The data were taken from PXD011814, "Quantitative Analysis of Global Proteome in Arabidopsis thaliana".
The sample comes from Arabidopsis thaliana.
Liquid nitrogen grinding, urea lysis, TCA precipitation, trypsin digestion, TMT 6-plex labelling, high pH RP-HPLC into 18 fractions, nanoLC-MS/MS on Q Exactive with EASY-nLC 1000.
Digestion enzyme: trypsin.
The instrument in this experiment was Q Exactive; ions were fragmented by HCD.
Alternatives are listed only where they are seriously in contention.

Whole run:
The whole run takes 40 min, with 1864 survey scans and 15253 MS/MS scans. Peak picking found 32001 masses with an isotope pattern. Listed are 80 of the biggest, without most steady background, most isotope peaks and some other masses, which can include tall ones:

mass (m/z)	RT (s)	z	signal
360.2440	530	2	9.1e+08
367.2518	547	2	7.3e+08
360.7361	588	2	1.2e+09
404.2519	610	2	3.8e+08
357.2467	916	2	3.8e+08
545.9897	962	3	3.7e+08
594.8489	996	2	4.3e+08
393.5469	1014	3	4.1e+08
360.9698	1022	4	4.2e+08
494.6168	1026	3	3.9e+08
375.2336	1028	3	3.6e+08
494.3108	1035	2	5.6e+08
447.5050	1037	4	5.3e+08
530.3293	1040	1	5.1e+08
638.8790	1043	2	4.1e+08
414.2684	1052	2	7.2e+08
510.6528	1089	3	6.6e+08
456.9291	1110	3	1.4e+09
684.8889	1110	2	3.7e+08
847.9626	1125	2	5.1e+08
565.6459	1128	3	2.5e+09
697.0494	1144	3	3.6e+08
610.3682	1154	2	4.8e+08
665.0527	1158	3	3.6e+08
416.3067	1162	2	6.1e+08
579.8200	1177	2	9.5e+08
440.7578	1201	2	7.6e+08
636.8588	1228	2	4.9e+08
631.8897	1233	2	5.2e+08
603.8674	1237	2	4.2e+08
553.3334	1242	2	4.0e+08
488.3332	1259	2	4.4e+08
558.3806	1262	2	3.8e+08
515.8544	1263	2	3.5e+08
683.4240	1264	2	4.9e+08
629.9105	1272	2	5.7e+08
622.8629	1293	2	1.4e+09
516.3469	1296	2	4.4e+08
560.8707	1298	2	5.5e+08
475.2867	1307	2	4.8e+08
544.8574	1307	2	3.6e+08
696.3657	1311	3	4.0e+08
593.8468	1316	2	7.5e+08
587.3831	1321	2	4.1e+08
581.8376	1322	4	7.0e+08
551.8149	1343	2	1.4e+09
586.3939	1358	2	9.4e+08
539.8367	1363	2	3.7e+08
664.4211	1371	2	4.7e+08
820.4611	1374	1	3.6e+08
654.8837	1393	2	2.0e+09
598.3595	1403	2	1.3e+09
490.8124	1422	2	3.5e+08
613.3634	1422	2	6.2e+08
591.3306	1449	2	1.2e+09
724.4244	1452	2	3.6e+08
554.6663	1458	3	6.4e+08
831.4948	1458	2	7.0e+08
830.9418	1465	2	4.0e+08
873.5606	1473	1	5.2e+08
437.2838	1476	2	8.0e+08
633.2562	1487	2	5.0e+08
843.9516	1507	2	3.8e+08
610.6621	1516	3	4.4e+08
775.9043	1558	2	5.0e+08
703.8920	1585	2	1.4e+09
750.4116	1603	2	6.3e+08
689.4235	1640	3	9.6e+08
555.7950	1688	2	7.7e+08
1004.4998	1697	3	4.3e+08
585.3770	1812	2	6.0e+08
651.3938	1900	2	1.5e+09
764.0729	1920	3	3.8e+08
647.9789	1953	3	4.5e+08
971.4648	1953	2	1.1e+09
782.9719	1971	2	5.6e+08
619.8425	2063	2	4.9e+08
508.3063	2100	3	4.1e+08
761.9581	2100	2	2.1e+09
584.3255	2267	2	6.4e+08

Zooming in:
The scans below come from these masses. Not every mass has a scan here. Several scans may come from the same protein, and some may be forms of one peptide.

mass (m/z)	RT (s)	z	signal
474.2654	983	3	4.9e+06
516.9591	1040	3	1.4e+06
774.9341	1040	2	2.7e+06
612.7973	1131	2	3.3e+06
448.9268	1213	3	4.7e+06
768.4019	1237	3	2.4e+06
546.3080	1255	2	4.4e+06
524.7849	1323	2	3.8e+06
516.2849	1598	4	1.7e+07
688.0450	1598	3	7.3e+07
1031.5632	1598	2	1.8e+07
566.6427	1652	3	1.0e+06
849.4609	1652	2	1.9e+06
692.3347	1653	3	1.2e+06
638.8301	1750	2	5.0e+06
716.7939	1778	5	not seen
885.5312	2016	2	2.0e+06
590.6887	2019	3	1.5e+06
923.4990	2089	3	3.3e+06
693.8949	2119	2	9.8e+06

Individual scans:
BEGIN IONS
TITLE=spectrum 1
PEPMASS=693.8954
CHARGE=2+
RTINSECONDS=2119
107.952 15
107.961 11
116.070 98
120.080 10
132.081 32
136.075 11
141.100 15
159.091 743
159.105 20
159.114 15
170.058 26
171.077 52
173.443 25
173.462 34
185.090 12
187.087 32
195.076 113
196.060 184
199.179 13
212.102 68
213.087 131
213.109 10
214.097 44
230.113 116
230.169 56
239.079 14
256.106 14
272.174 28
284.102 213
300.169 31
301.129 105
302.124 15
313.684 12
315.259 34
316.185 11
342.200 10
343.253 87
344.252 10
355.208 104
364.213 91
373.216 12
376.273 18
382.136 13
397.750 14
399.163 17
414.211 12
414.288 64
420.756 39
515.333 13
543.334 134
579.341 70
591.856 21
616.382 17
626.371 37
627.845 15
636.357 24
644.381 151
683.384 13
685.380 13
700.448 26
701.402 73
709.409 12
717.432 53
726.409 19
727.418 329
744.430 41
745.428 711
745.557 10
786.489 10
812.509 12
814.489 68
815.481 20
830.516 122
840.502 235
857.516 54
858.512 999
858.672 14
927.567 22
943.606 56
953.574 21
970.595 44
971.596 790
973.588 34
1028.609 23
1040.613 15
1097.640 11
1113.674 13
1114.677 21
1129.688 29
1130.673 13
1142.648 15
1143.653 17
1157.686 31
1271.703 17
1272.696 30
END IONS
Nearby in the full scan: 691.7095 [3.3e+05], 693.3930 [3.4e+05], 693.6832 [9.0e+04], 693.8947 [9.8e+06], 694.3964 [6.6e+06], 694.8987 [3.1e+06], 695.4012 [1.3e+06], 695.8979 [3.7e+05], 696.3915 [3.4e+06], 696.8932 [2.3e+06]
Plausible peptides: {"[TMT6plex]-IAETTLLWNP": "fairly confident"}
Peak annotations: 116.07 (y1) | 159.09 (immonium W) | 212.10 (y2-H2O) | 213.09 (y2-NH3) | 230.11 (y2) | 230.17 (whole tag) | 272.17 (internal LW-CO) | 300.17 (internal LW) | 301.13 (internal WN) | 315.26 (a1) | 316.19 (internal TTL) | 343.25 (b1) | 399.16 (y3-NH3) | 414.21 (internal LWN) | 414.29 (b2) | 515.33 (a3) | 543.33 (b3) | 616.38 (a4) | 626.37 (b4-H2O) | 644.38 (b4) | 685.38 (p-NH3 2+) | 717.43 (a5) | 727.42 (b5-H2O) | 745.43 (b5) | 830.52 (a6) | 840.50 (b6-H2O) | 858.51 (b6) | 943.61 (a7) | 971.60 (b7) | 1129.69 (a8) | 1157.69 (b8)

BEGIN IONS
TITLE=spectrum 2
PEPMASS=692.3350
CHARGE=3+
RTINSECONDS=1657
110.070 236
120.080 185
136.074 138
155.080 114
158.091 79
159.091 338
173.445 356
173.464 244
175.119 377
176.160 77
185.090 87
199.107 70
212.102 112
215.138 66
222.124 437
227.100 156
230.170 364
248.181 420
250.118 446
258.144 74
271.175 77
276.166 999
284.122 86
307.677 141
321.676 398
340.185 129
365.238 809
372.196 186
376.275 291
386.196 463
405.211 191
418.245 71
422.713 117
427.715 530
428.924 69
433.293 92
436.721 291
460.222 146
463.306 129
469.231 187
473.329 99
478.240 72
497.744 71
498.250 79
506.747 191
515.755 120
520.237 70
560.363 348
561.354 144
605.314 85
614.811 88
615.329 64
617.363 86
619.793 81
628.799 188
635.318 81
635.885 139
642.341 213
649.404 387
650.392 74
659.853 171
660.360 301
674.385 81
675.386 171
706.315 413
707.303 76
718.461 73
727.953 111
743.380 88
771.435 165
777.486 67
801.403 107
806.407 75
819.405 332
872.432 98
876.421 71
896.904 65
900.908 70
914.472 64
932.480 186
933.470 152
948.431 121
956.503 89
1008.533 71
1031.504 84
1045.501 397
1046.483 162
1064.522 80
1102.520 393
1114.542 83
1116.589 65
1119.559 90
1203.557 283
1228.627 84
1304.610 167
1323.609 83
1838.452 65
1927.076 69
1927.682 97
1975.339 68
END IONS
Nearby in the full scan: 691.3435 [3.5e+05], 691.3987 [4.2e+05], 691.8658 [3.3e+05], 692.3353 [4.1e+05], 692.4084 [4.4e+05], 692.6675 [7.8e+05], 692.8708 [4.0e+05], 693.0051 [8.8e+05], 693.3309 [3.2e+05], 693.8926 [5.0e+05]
Plausible peptides: unassigned

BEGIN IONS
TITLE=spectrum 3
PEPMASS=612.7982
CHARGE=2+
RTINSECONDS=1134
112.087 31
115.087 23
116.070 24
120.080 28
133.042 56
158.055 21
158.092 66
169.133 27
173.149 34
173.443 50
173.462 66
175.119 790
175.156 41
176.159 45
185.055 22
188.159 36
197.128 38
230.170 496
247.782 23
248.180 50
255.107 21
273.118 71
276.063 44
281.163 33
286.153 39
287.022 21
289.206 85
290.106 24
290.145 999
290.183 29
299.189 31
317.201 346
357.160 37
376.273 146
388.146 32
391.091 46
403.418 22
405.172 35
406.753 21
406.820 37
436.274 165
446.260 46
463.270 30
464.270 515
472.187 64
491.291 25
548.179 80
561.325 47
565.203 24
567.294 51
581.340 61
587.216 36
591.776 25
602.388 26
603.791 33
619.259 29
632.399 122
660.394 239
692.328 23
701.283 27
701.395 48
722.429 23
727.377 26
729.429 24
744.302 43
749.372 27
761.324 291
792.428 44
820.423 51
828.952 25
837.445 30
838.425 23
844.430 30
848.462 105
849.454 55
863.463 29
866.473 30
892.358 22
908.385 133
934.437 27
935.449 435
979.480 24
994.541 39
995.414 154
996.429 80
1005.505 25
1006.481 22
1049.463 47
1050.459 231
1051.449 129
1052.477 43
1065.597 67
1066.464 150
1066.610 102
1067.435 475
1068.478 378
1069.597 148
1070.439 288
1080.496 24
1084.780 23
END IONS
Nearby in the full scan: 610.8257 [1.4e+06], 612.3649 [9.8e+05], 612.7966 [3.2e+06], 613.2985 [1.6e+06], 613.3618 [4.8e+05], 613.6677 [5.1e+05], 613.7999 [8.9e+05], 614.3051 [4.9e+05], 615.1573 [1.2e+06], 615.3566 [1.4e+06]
Plausible peptides: {"[TMT6plex]-SFPVC[Carbamidomethyl]DDR": "confident"}
Peak annotations: 112.09 (immonium R-NH3) | 120.08 (immonium F) | 133.04 (immonium C(cam)) | 158.09 (y1-NH3) | 169.13 (internal PV-CO) | 175.12 (y1) | 197.13 (internal PV) | 230.17 (whole tag) | 273.12 (y2-NH3) | 276.06 (internal C[Carbamidomethyl]D) | 289.21 (a1) | 290.15 (y2) | 317.20 (b1) | 357.16 (internal PVC[Carbamidomethyl]) | 388.15 (y3-NH3) | 391.09 (internal C[Carbamidomethyl]DD) | 405.17 (y3) | 436.27 (a2) | 446.26 (b2-H2O) | 464.27 (b2) | 472.19 (internal PVC[Carbamidomethyl]D) | 548.18 (y4-NH3) | 561.33 (b3) | 565.20 (y4) | 587.22 (internal PVC[Carbamidomethyl]DD) | 603.79 (p-H2O 2+) | 632.40 (a4) | 660.39 (b4) | 744.30 (y6-NH3) | 761.32 (y6) | 792.43 (a5) | 820.42 (b5) | 908.39 (y7) | 935.45 (b6)

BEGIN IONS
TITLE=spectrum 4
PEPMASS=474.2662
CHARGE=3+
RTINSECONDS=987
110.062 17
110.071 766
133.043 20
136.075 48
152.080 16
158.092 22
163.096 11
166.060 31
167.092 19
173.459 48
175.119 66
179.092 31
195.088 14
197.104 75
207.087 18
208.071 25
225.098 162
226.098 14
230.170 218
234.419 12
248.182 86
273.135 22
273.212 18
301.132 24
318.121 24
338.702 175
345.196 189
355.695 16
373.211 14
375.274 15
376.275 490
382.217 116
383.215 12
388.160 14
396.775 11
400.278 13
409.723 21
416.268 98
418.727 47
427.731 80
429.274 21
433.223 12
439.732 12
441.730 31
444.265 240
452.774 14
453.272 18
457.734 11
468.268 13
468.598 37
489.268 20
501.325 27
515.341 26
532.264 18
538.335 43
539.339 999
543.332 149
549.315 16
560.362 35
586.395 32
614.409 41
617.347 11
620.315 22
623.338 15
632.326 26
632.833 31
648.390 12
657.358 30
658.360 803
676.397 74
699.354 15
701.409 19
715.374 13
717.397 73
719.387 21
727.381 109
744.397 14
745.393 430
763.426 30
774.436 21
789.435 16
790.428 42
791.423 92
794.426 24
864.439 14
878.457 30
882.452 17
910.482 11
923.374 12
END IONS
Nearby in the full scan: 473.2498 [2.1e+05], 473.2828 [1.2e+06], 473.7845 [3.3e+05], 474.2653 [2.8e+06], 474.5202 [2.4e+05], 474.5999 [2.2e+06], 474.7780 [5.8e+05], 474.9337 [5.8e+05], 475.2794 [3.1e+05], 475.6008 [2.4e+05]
Plausible peptides: {"[TMT6plex]-DVVDSHYK[TMT6plex]": "confident"}
Peak annotations: 110.07 (immonium H) | 136.08 (immonium Y) | 197.10 (internal SH-CO) | 207.09 (internal SH-H2O) | 225.10 (internal SH) | 230.17 (whole tag) | 273.14 (internal HY-CO) | 301.13 (internal HY) | 338.70 (y3 2+) | 345.20 (b1) | 373.21 (y4-H2O 2+) | 376.28 (y1) | 382.22 (y4 2+) | 388.16 (internal SHY) | 416.27 (a2) | 439.73 (y5 2+) | 441.73 (b6 2+) | 444.27 (b2) | 489.27 (y6 2+) | 515.34 (a3) | 539.34 (y2) | 543.33 (b3) | 658.36 (b4) | 676.40 (y3) | 717.40 (a5) | 727.38 (b5-H2O) | 745.39 (b5) | 763.43 (y4) | 864.44 (b6-H2O) | 878.46 (y5) | 882.45 (b6)

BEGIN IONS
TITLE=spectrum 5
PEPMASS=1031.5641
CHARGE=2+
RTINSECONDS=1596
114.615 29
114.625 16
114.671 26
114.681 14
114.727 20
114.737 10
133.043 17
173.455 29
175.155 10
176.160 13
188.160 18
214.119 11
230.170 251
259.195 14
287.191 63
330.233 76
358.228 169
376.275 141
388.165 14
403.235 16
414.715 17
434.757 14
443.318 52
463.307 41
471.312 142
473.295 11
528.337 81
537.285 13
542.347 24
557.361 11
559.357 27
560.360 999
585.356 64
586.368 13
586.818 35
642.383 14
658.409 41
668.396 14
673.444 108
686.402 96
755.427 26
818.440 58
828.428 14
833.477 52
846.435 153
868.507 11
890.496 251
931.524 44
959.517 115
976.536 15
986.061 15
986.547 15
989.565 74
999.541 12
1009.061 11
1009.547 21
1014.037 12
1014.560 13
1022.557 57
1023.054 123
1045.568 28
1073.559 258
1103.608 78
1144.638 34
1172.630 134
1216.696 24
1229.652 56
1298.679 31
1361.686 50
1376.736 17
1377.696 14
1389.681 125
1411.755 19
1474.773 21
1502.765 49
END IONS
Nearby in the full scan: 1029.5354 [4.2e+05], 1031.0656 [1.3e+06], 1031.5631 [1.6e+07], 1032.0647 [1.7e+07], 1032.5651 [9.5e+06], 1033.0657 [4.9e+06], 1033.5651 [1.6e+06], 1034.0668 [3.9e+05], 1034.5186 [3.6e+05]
Plausible peptides: {"[TMT6plex]-GALGGTC[Carbamidomethyl]LNVGC[Carbamidomethyl]IPSK[TMT6plex]": "confident"}
Peak annotations: 133.04 (immonium C(cam)) | 214.12 (internal NV) | 230.17 (whole tag) | 259.20 (a1) | 287.19 (b1) | 330.23 (a2) | 358.23 (b2) | 376.28 (y1) | 388.17 (internal C[Carbamidomethyl]LN) | 443.32 (a3) | 463.31 (y2) | 471.31 (b3) | 528.34 (b4) | 542.35 (y3-H2O) | 557.36 (a5) | 560.36 (y3) | 585.36 (b5) | 658.41 (a6) | 668.40 (b6-H2O) | 673.44 (y4) | 686.40 (b6) | 818.44 (a7) | 828.43 (b7-H2O) | 833.48 (y5) | 846.44 (b7) | 890.50 (y6) | 931.52 (a8) | 959.52 (b8) | 989.57 (y7) | 1022.56 (p-H2O 2+) | 1023.05 (p-NH3 2+) | 1045.57 (a9) | 1073.56 (b9) | 1103.61 (y8) | 1144.64 (a10) | 1172.63 (b10) | 1216.70 (y9) | 1229.65 (b11) | 1361.69 (a12) | 1389.68 (b12) | 1474.77 (a13) | 1502.77 (b13)

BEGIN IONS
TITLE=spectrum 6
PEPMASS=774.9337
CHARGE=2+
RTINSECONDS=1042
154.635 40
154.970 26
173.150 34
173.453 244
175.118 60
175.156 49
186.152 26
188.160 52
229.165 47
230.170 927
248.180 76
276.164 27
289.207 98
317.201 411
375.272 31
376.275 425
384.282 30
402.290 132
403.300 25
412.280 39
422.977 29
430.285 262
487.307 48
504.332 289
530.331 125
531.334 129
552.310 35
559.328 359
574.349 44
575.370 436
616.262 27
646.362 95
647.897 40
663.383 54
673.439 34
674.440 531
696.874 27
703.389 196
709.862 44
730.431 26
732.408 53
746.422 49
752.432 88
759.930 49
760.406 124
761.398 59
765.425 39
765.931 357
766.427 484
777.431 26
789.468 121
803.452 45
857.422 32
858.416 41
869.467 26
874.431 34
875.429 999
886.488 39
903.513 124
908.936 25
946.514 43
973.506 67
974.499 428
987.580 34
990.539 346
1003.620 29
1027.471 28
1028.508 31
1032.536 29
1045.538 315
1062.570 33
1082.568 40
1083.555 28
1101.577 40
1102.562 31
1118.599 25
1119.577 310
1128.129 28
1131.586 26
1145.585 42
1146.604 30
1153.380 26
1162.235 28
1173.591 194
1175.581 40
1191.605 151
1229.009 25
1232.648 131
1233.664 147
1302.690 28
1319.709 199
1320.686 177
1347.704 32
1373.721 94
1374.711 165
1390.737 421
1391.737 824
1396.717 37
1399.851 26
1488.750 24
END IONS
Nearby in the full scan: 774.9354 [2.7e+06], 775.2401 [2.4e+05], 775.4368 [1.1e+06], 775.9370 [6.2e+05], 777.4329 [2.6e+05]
Plausible peptides: {"[TMT6plex]-SIESNDVAQK[TMT6plex]": "confident"}
Peak annotations: 230.17 (whole tag) | 289.21 (a1) | 317.20 (b1) | 376.28 (y1) | 402.29 (a2) | 412.28 (b2-H2O) | 430.29 (b2) | 487.31 (y2-NH3) | 504.33 (y2) | 531.33 (a3) | 559.33 (b3) | 575.37 (y3) | 646.36 (b4) | 674.44 (y4) | 732.41 (a5) | 760.41 (b5) | 765.93 (p-H2O 2+) | 766.43 (p-NH3 2+) | 789.47 (y5) | 857.42 (b6-H2O) | 875.43 (b6) | 886.49 (y6-NH3) | 903.51 (y6) | 973.51 (y7-NH3) | 974.50 (b7) | 990.54 (y7) | 1028.51 (b8-NH3) | 1045.54 (b8) | 1101.58 (y8-H2O) | 1102.56 (y8-NH3) | 1119.58 (y8) | 1173.59 (b9)

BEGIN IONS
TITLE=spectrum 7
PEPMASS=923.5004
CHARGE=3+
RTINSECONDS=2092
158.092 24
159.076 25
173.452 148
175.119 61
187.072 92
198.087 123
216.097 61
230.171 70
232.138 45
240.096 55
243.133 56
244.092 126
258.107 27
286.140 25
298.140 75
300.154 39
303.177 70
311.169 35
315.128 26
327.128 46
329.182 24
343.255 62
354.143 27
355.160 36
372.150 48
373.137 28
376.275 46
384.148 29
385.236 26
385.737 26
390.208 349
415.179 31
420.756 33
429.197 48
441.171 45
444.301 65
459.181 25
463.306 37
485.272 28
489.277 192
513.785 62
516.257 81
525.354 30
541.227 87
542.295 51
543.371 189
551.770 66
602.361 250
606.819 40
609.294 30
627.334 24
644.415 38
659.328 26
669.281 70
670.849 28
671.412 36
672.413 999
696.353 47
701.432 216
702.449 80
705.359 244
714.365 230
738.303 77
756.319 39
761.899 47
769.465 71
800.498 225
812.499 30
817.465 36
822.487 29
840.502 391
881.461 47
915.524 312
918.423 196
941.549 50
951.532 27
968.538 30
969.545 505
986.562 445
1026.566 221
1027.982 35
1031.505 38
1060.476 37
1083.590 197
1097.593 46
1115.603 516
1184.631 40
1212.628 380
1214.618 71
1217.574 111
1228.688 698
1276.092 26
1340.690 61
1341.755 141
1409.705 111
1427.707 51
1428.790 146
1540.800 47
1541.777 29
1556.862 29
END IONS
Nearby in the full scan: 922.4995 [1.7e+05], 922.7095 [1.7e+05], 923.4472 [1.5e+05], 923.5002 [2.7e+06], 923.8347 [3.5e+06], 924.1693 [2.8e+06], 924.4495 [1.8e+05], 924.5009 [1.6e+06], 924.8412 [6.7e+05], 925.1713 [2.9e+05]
Plausible peptides: {"[TMT6plex]-LTVEPAEGGEQSILEADVVLVSAGR": "confident"}
Peak annotations: 158.09 (y1-NH3) | 159.08 (internal SA) | 175.12 (y1) | 187.07 (internal EG) | 198.09 (internal QS-H2O) | 216.10 (internal QS) | 230.17 (whole tag) | 232.14 (y2) | 240.10 (internal EQ-H2O) | 243.13 (internal LE) | 244.09 (internal EGG) | 258.11 (internal EQ) | 286.14 (internal ADV) | 298.14 (internal EPA) | 303.18 (y3) | 311.17 (internal QSI-H2O) | 315.13 (internal GEQ) | 329.18 (internal QSI) | 343.26 (b1) | 355.16 (internal PAEG) | 372.15 (internal GGEQ) | 373.14 (internal EGGE) | 390.21 (y4) | 415.18 (internal EADV) | 429.20 (internal LEAD) | 444.30 (b2) | 485.27 (y10-NH3 2+) | 489.28 (y5) | 525.35 (b3-H2O) | 541.23 (internal PAEGGE) | 543.37 (b3) | 602.36 (y6) | 644.42 (a4) | 672.41 (b4) | 701.43 (y7) | 769.47 (b5) | 800.50 (y8) | 822.49 (b6-H2O) | 840.50 (b6) | 915.52 (y9) | 941.55 (a7) | 951.53 (b7-H2O) | 969.55 (b7) | 986.56 (y10) | 1026.57 (b8) | 1083.59 (b9) | 1097.59 (y11-H2O) | 1115.60 (y11) | 1184.63 (a10) | 1212.63 (b10) | 1228.69 (y12) | 1340.69 (b11) | 1409.71 (b12-H2O) | 1427.71 (b12) | 1540.80 (b13) | 1556.86 (y15)

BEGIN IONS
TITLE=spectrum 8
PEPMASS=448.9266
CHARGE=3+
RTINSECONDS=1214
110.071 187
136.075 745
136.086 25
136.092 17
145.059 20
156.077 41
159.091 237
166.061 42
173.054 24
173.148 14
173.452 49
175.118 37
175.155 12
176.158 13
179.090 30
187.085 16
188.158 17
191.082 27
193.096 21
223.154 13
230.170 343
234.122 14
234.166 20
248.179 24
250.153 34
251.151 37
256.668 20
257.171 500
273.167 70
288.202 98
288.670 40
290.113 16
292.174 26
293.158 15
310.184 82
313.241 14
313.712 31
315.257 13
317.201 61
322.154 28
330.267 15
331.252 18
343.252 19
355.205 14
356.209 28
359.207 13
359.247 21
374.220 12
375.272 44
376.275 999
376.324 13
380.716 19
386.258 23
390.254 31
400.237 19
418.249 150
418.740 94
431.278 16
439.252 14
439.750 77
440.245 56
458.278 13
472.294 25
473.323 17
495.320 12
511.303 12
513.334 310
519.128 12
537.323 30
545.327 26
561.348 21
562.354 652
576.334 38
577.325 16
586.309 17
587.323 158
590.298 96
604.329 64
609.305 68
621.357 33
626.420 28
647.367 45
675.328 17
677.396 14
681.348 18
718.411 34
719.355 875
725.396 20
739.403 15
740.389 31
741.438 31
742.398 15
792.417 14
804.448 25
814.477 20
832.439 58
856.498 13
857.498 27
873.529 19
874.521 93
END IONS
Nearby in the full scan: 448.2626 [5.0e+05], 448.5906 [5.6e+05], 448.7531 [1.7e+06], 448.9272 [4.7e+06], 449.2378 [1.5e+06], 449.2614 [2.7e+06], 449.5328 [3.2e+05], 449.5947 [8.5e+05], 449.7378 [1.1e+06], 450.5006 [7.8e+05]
Plausible peptides: {"[TMT6plex]-STWDIHK[TMT6plex]": "confident"}
Peak annotations: 110.07 (immonium H) | 159.09 (immonium W) | 223.15 (internal IH-CO) | 230.17 (whole tag) | 251.15 (internal IH) | 257.17 (y2 2+) | 313.71 (y3 2+) | 317.20 (b1) | 359.25 (y1-NH3) | 376.28 (y1) | 390.25 (a2) | 400.24 (b2-H2O) | 418.25 (b2) | 495.32 (y2-H2O) | 513.33 (y2) | 576.33 (a3) | 604.33 (b3) | 626.42 (y3) | 719.36 (b4) | 741.44 (y4) | 804.45 (a5) | 832.44 (b5)

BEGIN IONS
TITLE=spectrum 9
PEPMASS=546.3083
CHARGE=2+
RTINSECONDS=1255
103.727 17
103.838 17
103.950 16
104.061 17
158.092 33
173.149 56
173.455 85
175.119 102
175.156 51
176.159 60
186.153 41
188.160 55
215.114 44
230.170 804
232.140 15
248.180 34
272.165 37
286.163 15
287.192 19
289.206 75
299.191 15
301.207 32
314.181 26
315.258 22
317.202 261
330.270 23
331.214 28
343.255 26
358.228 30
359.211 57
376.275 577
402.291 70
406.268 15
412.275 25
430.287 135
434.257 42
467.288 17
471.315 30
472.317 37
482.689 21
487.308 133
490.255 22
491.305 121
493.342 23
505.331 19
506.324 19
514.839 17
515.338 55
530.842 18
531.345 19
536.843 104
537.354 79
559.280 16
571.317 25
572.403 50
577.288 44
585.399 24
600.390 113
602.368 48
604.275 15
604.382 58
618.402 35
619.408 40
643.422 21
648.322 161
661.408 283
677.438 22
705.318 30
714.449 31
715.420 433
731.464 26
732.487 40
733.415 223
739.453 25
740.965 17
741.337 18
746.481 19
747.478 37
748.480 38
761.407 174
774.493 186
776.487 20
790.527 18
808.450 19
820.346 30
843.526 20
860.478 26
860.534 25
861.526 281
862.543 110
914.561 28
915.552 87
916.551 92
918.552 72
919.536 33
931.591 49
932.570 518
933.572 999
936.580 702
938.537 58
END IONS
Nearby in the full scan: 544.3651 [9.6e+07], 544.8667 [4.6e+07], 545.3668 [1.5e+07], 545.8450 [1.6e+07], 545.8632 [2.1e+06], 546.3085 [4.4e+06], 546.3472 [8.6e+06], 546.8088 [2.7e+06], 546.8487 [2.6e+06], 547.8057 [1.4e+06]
Plausible peptides: {"[TMT6plex]-EMSALVGR": "fairly confident"}
Peak annotations: 158.09 (y1-NH3) | 175.12 (y1) | 215.11 (y2-NH3) | 230.17 (whole tag) | 232.14 (y2) | 314.18 (y3-NH3) | 331.21 (y3) | 359.21 (b1) | 490.26 (b2) | 515.34 (y5) | 559.28 (b3-H2O) | 577.29 (b3) | 602.37 (y6) | 648.32 (b4) | 733.42 (y7) | 761.41 (b5) | 860.48 (b6)

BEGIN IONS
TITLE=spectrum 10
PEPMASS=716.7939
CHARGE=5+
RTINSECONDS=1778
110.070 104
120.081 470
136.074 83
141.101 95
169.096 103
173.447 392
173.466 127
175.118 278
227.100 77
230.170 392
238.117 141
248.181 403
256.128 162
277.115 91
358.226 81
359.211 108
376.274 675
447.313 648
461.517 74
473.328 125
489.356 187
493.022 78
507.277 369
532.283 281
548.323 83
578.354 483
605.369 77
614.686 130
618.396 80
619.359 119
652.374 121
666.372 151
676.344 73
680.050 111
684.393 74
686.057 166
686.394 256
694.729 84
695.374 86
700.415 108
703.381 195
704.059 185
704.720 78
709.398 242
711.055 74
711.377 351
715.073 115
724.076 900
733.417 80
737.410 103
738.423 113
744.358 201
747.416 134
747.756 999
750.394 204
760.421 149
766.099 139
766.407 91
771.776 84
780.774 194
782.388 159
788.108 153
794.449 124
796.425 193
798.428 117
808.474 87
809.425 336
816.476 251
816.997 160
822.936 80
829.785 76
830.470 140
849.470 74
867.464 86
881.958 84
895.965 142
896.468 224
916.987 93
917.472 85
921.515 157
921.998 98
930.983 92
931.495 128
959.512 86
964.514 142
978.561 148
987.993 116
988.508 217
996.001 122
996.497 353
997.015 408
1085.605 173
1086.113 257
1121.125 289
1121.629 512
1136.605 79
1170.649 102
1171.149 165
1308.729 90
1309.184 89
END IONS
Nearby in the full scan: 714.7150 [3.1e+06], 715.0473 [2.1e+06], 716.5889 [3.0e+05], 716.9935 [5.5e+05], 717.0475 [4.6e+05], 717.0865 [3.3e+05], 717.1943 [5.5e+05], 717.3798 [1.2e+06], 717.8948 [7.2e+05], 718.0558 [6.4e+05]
Plausible peptides: unknown

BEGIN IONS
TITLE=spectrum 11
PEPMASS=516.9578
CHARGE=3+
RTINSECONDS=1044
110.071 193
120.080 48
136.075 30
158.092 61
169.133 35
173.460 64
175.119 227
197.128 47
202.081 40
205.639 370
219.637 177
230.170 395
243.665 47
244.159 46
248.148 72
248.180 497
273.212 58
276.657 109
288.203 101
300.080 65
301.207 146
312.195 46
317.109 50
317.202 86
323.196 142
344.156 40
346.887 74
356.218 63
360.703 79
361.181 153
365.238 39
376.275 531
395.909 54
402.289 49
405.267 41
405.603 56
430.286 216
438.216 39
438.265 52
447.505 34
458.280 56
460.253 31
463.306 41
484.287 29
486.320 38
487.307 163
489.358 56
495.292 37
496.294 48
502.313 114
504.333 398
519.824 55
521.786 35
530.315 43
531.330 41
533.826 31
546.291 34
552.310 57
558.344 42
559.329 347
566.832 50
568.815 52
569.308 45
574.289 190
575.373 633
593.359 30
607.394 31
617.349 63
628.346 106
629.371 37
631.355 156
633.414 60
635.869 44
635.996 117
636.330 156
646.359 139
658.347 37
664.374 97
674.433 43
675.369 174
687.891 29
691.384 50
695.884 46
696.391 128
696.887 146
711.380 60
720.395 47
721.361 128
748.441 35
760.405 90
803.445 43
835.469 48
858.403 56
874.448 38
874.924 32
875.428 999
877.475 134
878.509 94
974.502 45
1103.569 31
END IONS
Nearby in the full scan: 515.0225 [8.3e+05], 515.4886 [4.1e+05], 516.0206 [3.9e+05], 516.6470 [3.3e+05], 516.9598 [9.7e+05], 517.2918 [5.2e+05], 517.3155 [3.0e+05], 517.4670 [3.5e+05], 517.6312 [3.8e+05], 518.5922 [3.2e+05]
Same neutral mass as scan 6, in a different charge state and at about the same time. The peaks in common include that scan's b4, b5, b6, b7, y1, y2, y3 and y4.
Plausible peptides: {"[TMT6plex]-SIESNDVAQK[TMT6plex]": "confident"}
Peak annotations: 230.17 (whole tag) | 244.16 (y2-NH3 2+) | 317.11 (internal SND) | 317.20 (b1) | 376.28 (y1) | 402.29 (a2) | 430.29 (b2) | 486.32 (y2-H2O) | 487.31 (y2-NH3) | 504.33 (y2) | 531.33 (a3) | 558.34 (y3-NH3) | 559.33 (b3) | 575.37 (y3) | 628.35 (b4-H2O) | 646.36 (b4) | 674.43 (y4) | 760.41 (b5) | 858.40 (b6-NH3) | 875.43 (b6) | 974.50 (b7)

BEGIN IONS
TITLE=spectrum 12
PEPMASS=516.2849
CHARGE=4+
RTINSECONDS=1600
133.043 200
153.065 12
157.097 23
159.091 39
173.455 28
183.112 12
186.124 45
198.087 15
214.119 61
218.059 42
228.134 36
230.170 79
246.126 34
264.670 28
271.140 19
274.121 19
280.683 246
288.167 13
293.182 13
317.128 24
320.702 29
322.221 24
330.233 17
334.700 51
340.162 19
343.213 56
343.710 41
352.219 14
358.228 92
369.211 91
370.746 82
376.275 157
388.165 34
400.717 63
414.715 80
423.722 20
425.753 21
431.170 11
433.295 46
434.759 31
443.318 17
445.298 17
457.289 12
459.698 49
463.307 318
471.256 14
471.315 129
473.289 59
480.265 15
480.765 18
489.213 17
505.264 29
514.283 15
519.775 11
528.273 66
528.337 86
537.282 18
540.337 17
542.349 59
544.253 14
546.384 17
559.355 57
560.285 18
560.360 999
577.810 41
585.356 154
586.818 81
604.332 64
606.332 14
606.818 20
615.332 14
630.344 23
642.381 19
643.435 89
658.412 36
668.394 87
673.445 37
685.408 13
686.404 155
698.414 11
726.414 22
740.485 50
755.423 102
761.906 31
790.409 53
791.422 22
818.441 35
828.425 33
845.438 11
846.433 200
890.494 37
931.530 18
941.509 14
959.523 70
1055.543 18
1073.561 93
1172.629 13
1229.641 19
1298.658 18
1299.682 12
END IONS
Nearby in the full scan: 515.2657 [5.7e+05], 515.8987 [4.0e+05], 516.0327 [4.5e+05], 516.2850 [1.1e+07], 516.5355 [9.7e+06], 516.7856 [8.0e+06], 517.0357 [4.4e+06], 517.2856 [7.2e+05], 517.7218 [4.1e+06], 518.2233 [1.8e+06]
The same neutral mass as scan 5, in a different charge state and at about the same time. Recurring here: that scan's b9, b10, b11, y1, y2, y3, y4 and y6.
Plausible peptides: {"[TMT6plex]-GALGGTC[Carbamidomethyl]LNVGC[Carbamidomethyl]IPSK[TMT6plex]": "confident"}
Peak annotations: 133.04 (immonium C(cam)) | 157.10 (internal VG) | 186.12 (internal NV-CO) | 214.12 (internal NV) | 218.06 (internal GC[Carbamidomethyl]) | 228.13 (internal LN) | 230.17 (whole tag) | 246.13 (internal C[Carbamidomethyl]L-CO) | 271.14 (internal NVG) | 274.12 (internal C[Carbamidomethyl]L) | 280.68 (y3 2+) | 317.13 (internal VGC[Carbamidomethyl]) | 330.23 (a2) | 358.23 (b2) | 376.28 (y1) | 388.17 (internal C[Carbamidomethyl]LN) | 431.17 (internal NVGC[Carbamidomethyl]) | 443.32 (a3) | 445.30 (y2-H2O) | 463.31 (y2) | 471.32 (b3) | 489.21 (internal TC[Carbamidomethyl]LN) | 528.34 (b4) | 542.35 (y3-H2O) | 560.36 (y3) | 585.36 (b5) | 658.41 (a6) | 668.39 (b6-H2O) | 673.45 (y4) | 686.40 (b6) | 818.44 (a7) | 828.43 (b7-H2O) | 846.43 (b7) | 890.49 (y6) | 941.51 (b8-H2O) | 959.52 (b8) | 1055.54 (b9-H2O) | 1073.56 (b9) | 1172.63 (b10) | 1229.64 (b11)

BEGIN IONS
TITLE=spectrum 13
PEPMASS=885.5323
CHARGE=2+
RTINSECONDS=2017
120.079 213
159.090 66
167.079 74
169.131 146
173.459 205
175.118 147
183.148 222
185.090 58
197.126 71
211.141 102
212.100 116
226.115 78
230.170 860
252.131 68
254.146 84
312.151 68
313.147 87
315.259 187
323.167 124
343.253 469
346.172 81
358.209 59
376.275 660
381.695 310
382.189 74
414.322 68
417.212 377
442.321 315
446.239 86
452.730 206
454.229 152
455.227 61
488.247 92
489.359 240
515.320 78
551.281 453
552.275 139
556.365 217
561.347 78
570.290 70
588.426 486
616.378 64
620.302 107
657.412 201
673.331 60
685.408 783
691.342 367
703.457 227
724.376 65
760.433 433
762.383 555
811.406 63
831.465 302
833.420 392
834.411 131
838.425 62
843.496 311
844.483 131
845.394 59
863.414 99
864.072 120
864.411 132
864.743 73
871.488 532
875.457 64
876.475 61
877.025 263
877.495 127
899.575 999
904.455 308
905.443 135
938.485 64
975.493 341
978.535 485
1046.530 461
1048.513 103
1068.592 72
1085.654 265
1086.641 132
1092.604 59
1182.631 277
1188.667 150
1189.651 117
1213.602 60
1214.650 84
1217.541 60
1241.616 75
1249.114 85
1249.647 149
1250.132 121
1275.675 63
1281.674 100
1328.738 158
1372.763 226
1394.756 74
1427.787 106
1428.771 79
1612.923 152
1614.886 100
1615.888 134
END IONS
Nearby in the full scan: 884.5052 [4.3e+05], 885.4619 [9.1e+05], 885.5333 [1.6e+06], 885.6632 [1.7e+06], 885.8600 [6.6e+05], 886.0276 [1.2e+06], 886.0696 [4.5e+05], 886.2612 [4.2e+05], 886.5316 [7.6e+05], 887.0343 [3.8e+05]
Plausible peptides: {"[TMT6plex]-LVNEWPVDVIK[TMT6plex]": "confident"}
Peak annotations: 159.09 (immonium W) | 230.17 (whole tag) | 315.26 (a1) | 343.25 (b1) | 376.28 (y1) | 414.32 (a2) | 442.32 (b2) | 489.36 (y2) | 556.37 (b3) | 588.43 (y3) | 657.41 (a4) | 685.41 (b4) | 703.46 (y4) | 843.50 (a5) | 871.49 (b5) | 877.03 (p-NH3 2+) | 899.58 (y6) | 1085.65 (y7) | 1182.63 (b8) | 1328.74 (y9)

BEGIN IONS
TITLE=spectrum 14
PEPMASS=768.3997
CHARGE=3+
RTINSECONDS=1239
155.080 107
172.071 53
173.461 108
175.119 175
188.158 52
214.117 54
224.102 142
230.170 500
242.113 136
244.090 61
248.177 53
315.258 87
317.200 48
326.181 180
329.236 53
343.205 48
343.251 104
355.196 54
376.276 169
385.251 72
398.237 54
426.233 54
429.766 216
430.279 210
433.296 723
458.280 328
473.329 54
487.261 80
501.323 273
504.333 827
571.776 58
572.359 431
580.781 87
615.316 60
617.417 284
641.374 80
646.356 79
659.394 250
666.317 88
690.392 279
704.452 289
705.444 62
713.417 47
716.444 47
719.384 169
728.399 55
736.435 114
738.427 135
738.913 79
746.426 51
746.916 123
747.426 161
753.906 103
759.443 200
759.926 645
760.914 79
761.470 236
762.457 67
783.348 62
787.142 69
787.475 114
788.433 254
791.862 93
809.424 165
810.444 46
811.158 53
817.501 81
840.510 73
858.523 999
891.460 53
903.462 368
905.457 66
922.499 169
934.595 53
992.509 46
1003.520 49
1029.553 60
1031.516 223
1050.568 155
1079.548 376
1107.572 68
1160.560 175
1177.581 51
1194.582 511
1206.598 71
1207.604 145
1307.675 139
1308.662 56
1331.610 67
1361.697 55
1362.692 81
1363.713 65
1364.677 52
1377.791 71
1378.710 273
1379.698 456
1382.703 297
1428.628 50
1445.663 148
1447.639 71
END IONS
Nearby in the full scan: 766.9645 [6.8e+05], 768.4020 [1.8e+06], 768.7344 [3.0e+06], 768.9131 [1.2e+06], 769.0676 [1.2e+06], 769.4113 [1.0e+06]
Plausible peptides: {"[TMT6plex]-SLAASEDQENGNPGSLAGK[TMT6plex]": "confident"}
Peak annotations: 155.08 (internal PG) | 172.07 (internal NG) | 224.10 (internal PGS-H2O) | 230.17 (whole tag) | 242.11 (internal PGS) | 244.09 (internal DQ) | 317.20 (b1) | 355.20 (internal PGSL) | 376.28 (y1) | 426.23 (internal PGSLA) | 429.77 (y7 2+) | 433.30 (y2) | 473.33 (a3) | 501.32 (b3) | 504.33 (y3) | 572.36 (b4) | 617.42 (y4) | 641.37 (b5-H2O) | 659.39 (b5) | 704.45 (y5) | 761.47 (y6) | 788.43 (b6) | 840.51 (y7-H2O) | 858.52 (y7) | 903.46 (b7) | 1003.52 (a8) | 1031.52 (b8) | 1160.56 (b9) | 1428.63 (b12-NH3) | 1445.66 (b12)
Probably mixed in: [TMT6plex]-IDSTYIQGSPAR (2+), giving 175.12 (y1) | 458.28 (b2) | 487.26 (y5) | 615.32 (y6) | 646.36 (b4) | 728.40 (y7) | 809.42 (b5) | 992.51 (y9) | 1050.57 (b7) | 1079.55 (y10)

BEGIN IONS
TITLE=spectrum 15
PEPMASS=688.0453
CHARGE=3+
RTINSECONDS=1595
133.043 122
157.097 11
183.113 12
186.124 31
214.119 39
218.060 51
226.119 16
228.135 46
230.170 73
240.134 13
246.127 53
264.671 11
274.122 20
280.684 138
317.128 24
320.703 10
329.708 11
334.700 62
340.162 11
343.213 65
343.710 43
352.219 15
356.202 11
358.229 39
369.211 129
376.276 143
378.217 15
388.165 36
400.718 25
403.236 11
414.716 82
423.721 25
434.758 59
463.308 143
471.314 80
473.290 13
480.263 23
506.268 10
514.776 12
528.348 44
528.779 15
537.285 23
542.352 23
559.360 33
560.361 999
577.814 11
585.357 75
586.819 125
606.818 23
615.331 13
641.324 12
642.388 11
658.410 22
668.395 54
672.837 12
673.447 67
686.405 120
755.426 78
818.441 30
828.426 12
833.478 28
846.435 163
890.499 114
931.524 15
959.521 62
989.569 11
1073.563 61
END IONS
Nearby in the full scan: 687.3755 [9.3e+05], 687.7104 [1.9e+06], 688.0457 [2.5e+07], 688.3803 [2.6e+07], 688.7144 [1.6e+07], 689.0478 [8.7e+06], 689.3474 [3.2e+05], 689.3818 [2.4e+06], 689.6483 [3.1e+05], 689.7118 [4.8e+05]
The same neutral mass as scan 5, at another charge and at about the same time. Shared peaks include that scan's b9, y1, y2, y3, y4, y5, y6 and y7.
Plausible peptides: {"[TMT6plex]-GALGGTC[Carbamidomethyl]LNVGC[Carbamidomethyl]IPSK[TMT6plex]": "confident"}
Peak annotations: 133.04 (immonium C(cam)) | 157.10 (internal VG) | 186.12 (internal NV-CO) | 214.12 (internal NV) | 218.06 (internal GC[Carbamidomethyl]) | 228.14 (internal LN) | 230.17 (whole tag) | 246.13 (internal C[Carbamidomethyl]L-CO) | 274.12 (internal C[Carbamidomethyl]L) | 280.68 (y3 2+) | 317.13 (internal VGC[Carbamidomethyl]) | 358.23 (b2) | 376.28 (y1) | 388.17 (internal C[Carbamidomethyl]LN) | 463.31 (y2) | 471.31 (b3) | 542.35 (y3-H2O) | 560.36 (y3) | 585.36 (b5) | 658.41 (a6) | 668.40 (b6-H2O) | 673.45 (y4) | 686.41 (b6) | 818.44 (a7) | 828.43 (b7-H2O) | 833.48 (y5) | 846.44 (b7) | 890.50 (y6) | 931.52 (a8) | 959.52 (b8) | 989.57 (y7) | 1073.56 (b9)

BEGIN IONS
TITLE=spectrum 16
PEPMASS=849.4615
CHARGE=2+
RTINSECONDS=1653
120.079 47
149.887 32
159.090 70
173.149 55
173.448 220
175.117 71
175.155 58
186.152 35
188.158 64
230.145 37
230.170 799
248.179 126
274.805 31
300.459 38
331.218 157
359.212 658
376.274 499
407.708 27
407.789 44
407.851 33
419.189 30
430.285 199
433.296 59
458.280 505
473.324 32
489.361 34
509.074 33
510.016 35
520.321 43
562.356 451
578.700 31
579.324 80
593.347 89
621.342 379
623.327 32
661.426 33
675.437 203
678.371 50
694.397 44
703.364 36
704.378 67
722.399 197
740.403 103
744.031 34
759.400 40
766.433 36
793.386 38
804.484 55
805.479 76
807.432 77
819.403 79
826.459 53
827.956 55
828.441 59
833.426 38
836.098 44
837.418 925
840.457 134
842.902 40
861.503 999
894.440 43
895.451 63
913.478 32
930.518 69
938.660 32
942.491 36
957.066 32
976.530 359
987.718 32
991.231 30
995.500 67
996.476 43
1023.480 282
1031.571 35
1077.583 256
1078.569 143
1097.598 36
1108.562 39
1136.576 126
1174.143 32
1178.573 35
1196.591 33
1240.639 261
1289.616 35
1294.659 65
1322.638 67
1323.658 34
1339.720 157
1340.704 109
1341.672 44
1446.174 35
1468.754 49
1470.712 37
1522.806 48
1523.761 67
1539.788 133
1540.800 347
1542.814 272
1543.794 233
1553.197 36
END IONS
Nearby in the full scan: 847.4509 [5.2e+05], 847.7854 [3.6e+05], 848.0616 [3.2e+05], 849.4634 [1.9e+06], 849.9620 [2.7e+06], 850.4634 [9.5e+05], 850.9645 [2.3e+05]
Plausible peptides: {"[TMT6plex]-EVYTN[Deamidated]GEIWK[TMT6plex]": "confident"}
Peak annotations: 159.09 (immonium W) | 230.17 (whole tag) | 331.22 (a1) | 359.21 (b1) | 376.27 (y1) | 430.29 (a2) | 458.28 (b2) | 562.36 (y2) | 593.35 (a3) | 621.34 (b3) | 675.44 (y3) | 694.40 (a4) | 704.38 (b4-H2O) | 722.40 (b4) | 804.48 (y4) | 819.40 (b5-H2O) | 837.42 (b5) | 840.46 (p-H2O 2+) | 861.50 (y5) | 894.44 (b6) | 976.53 (y6) | 1023.48 (b7) | 1077.58 (y7) | 1136.58 (b8) | 1240.64 (y8) | 1322.64 (b9) | 1339.72 (y9)

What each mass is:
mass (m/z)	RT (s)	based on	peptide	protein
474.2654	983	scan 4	[TMT6plex]-DVVDSHYK[TMT6plex]	GLN1-1
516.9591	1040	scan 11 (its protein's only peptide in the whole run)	[TMT6plex]-SIESNDVAQK[TMT6plex]	SLH domain-containing protein (A0A654G3J9) (rests on one peptide)
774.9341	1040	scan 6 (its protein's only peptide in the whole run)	[TMT6plex]-SIESNDVAQK[TMT6plex]	SLH domain-containing protein (A0A654G3J9) (rests on one peptide)
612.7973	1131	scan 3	[TMT6plex]-SFPVC[Carbamidomethyl]DDR	At3g23300 (or a close relative)
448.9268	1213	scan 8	[TMT6plex]-STWDIHK[TMT6plex]	MOCS2
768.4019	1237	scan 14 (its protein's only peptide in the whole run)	[TMT6plex]-SLAASEDQENGNPGSLAGK[TMT6plex]	RABA4A (rests on one peptide)
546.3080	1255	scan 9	[TMT6plex]-EMSALVGR	At3g23300
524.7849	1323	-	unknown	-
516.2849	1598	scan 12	[TMT6plex]-GALGGTC[Carbamidomethyl]LNVGC[Carbamidomethyl]IPSK[TMT6plex]	LPD1 (or a close relative)
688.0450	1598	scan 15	[TMT6plex]-GALGGTC[Carbamidomethyl]LNVGC[Carbamidomethyl]IPSK[TMT6plex]	LPD1 (or a close relative)
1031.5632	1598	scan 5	[TMT6plex]-GALGGTC[Carbamidomethyl]LNVGC[Carbamidomethyl]IPSK[TMT6plex]	LPD1 (or a close relative)
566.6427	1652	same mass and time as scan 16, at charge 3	[TMT6plex]-EVYTN[Deamidated]GEIWK[TMT6plex]	MOCS2
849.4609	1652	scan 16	[TMT6plex]-EVYTN[Deamidated]GEIWK[TMT6plex]	MOCS2
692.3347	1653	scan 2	unknown	-
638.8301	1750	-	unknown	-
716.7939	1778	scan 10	unknown	-
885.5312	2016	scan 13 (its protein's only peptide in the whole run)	[TMT6plex]-LVNEWPVDVIK[TMT6plex]	hypothetical protein (A0A7G2EYB3) (rests on one peptide)
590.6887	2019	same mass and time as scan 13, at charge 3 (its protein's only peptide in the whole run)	[TMT6plex]-LVNEWPVDVIK[TMT6plex]	hypothetical protein (A0A7G2EYB3) (rests on one peptide)
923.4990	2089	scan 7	[TMT6plex]-LTVEPAEGGEQSILEADVVLVSAGR	LPD1
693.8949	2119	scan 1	[TMT6plex]-IAETTLLWNP	GLN1-1 (or a close relative)

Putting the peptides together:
- Scans 1 and 4: 2 peptides of Glutamine synthetase cytosolic isozyme 1-1 (GLN1-1, Q56WN1). These scans cover residues 170-177 and 347-356 of its 356 residues. 1 of the peptides could also come from a close relative.
- Scans 3 and 9: 2 peptides of Probable methyltransferase PMT1 (At3g23300, Q8H118). These scans cover residues 78-85 and 328-335 of its 611 residues. 1 of the peptides could also come from a close relative.
- Scans 5, 7, 12 and 15: 2 peptides of Dihydrolipoyl dehydrogenase 1, mitochondrial (LPD1, Q9M5K3). These scans cover residues 76-91 and 290-314 of its 507 residues. 1 of the peptides could also come from a close relative.
- Scans 8 and 16: 2 peptides of Molybdopterin synthase catalytic subunit (MOCS2, O22827). These scans cover residues 76-82 and 132-141 of its 198 residues.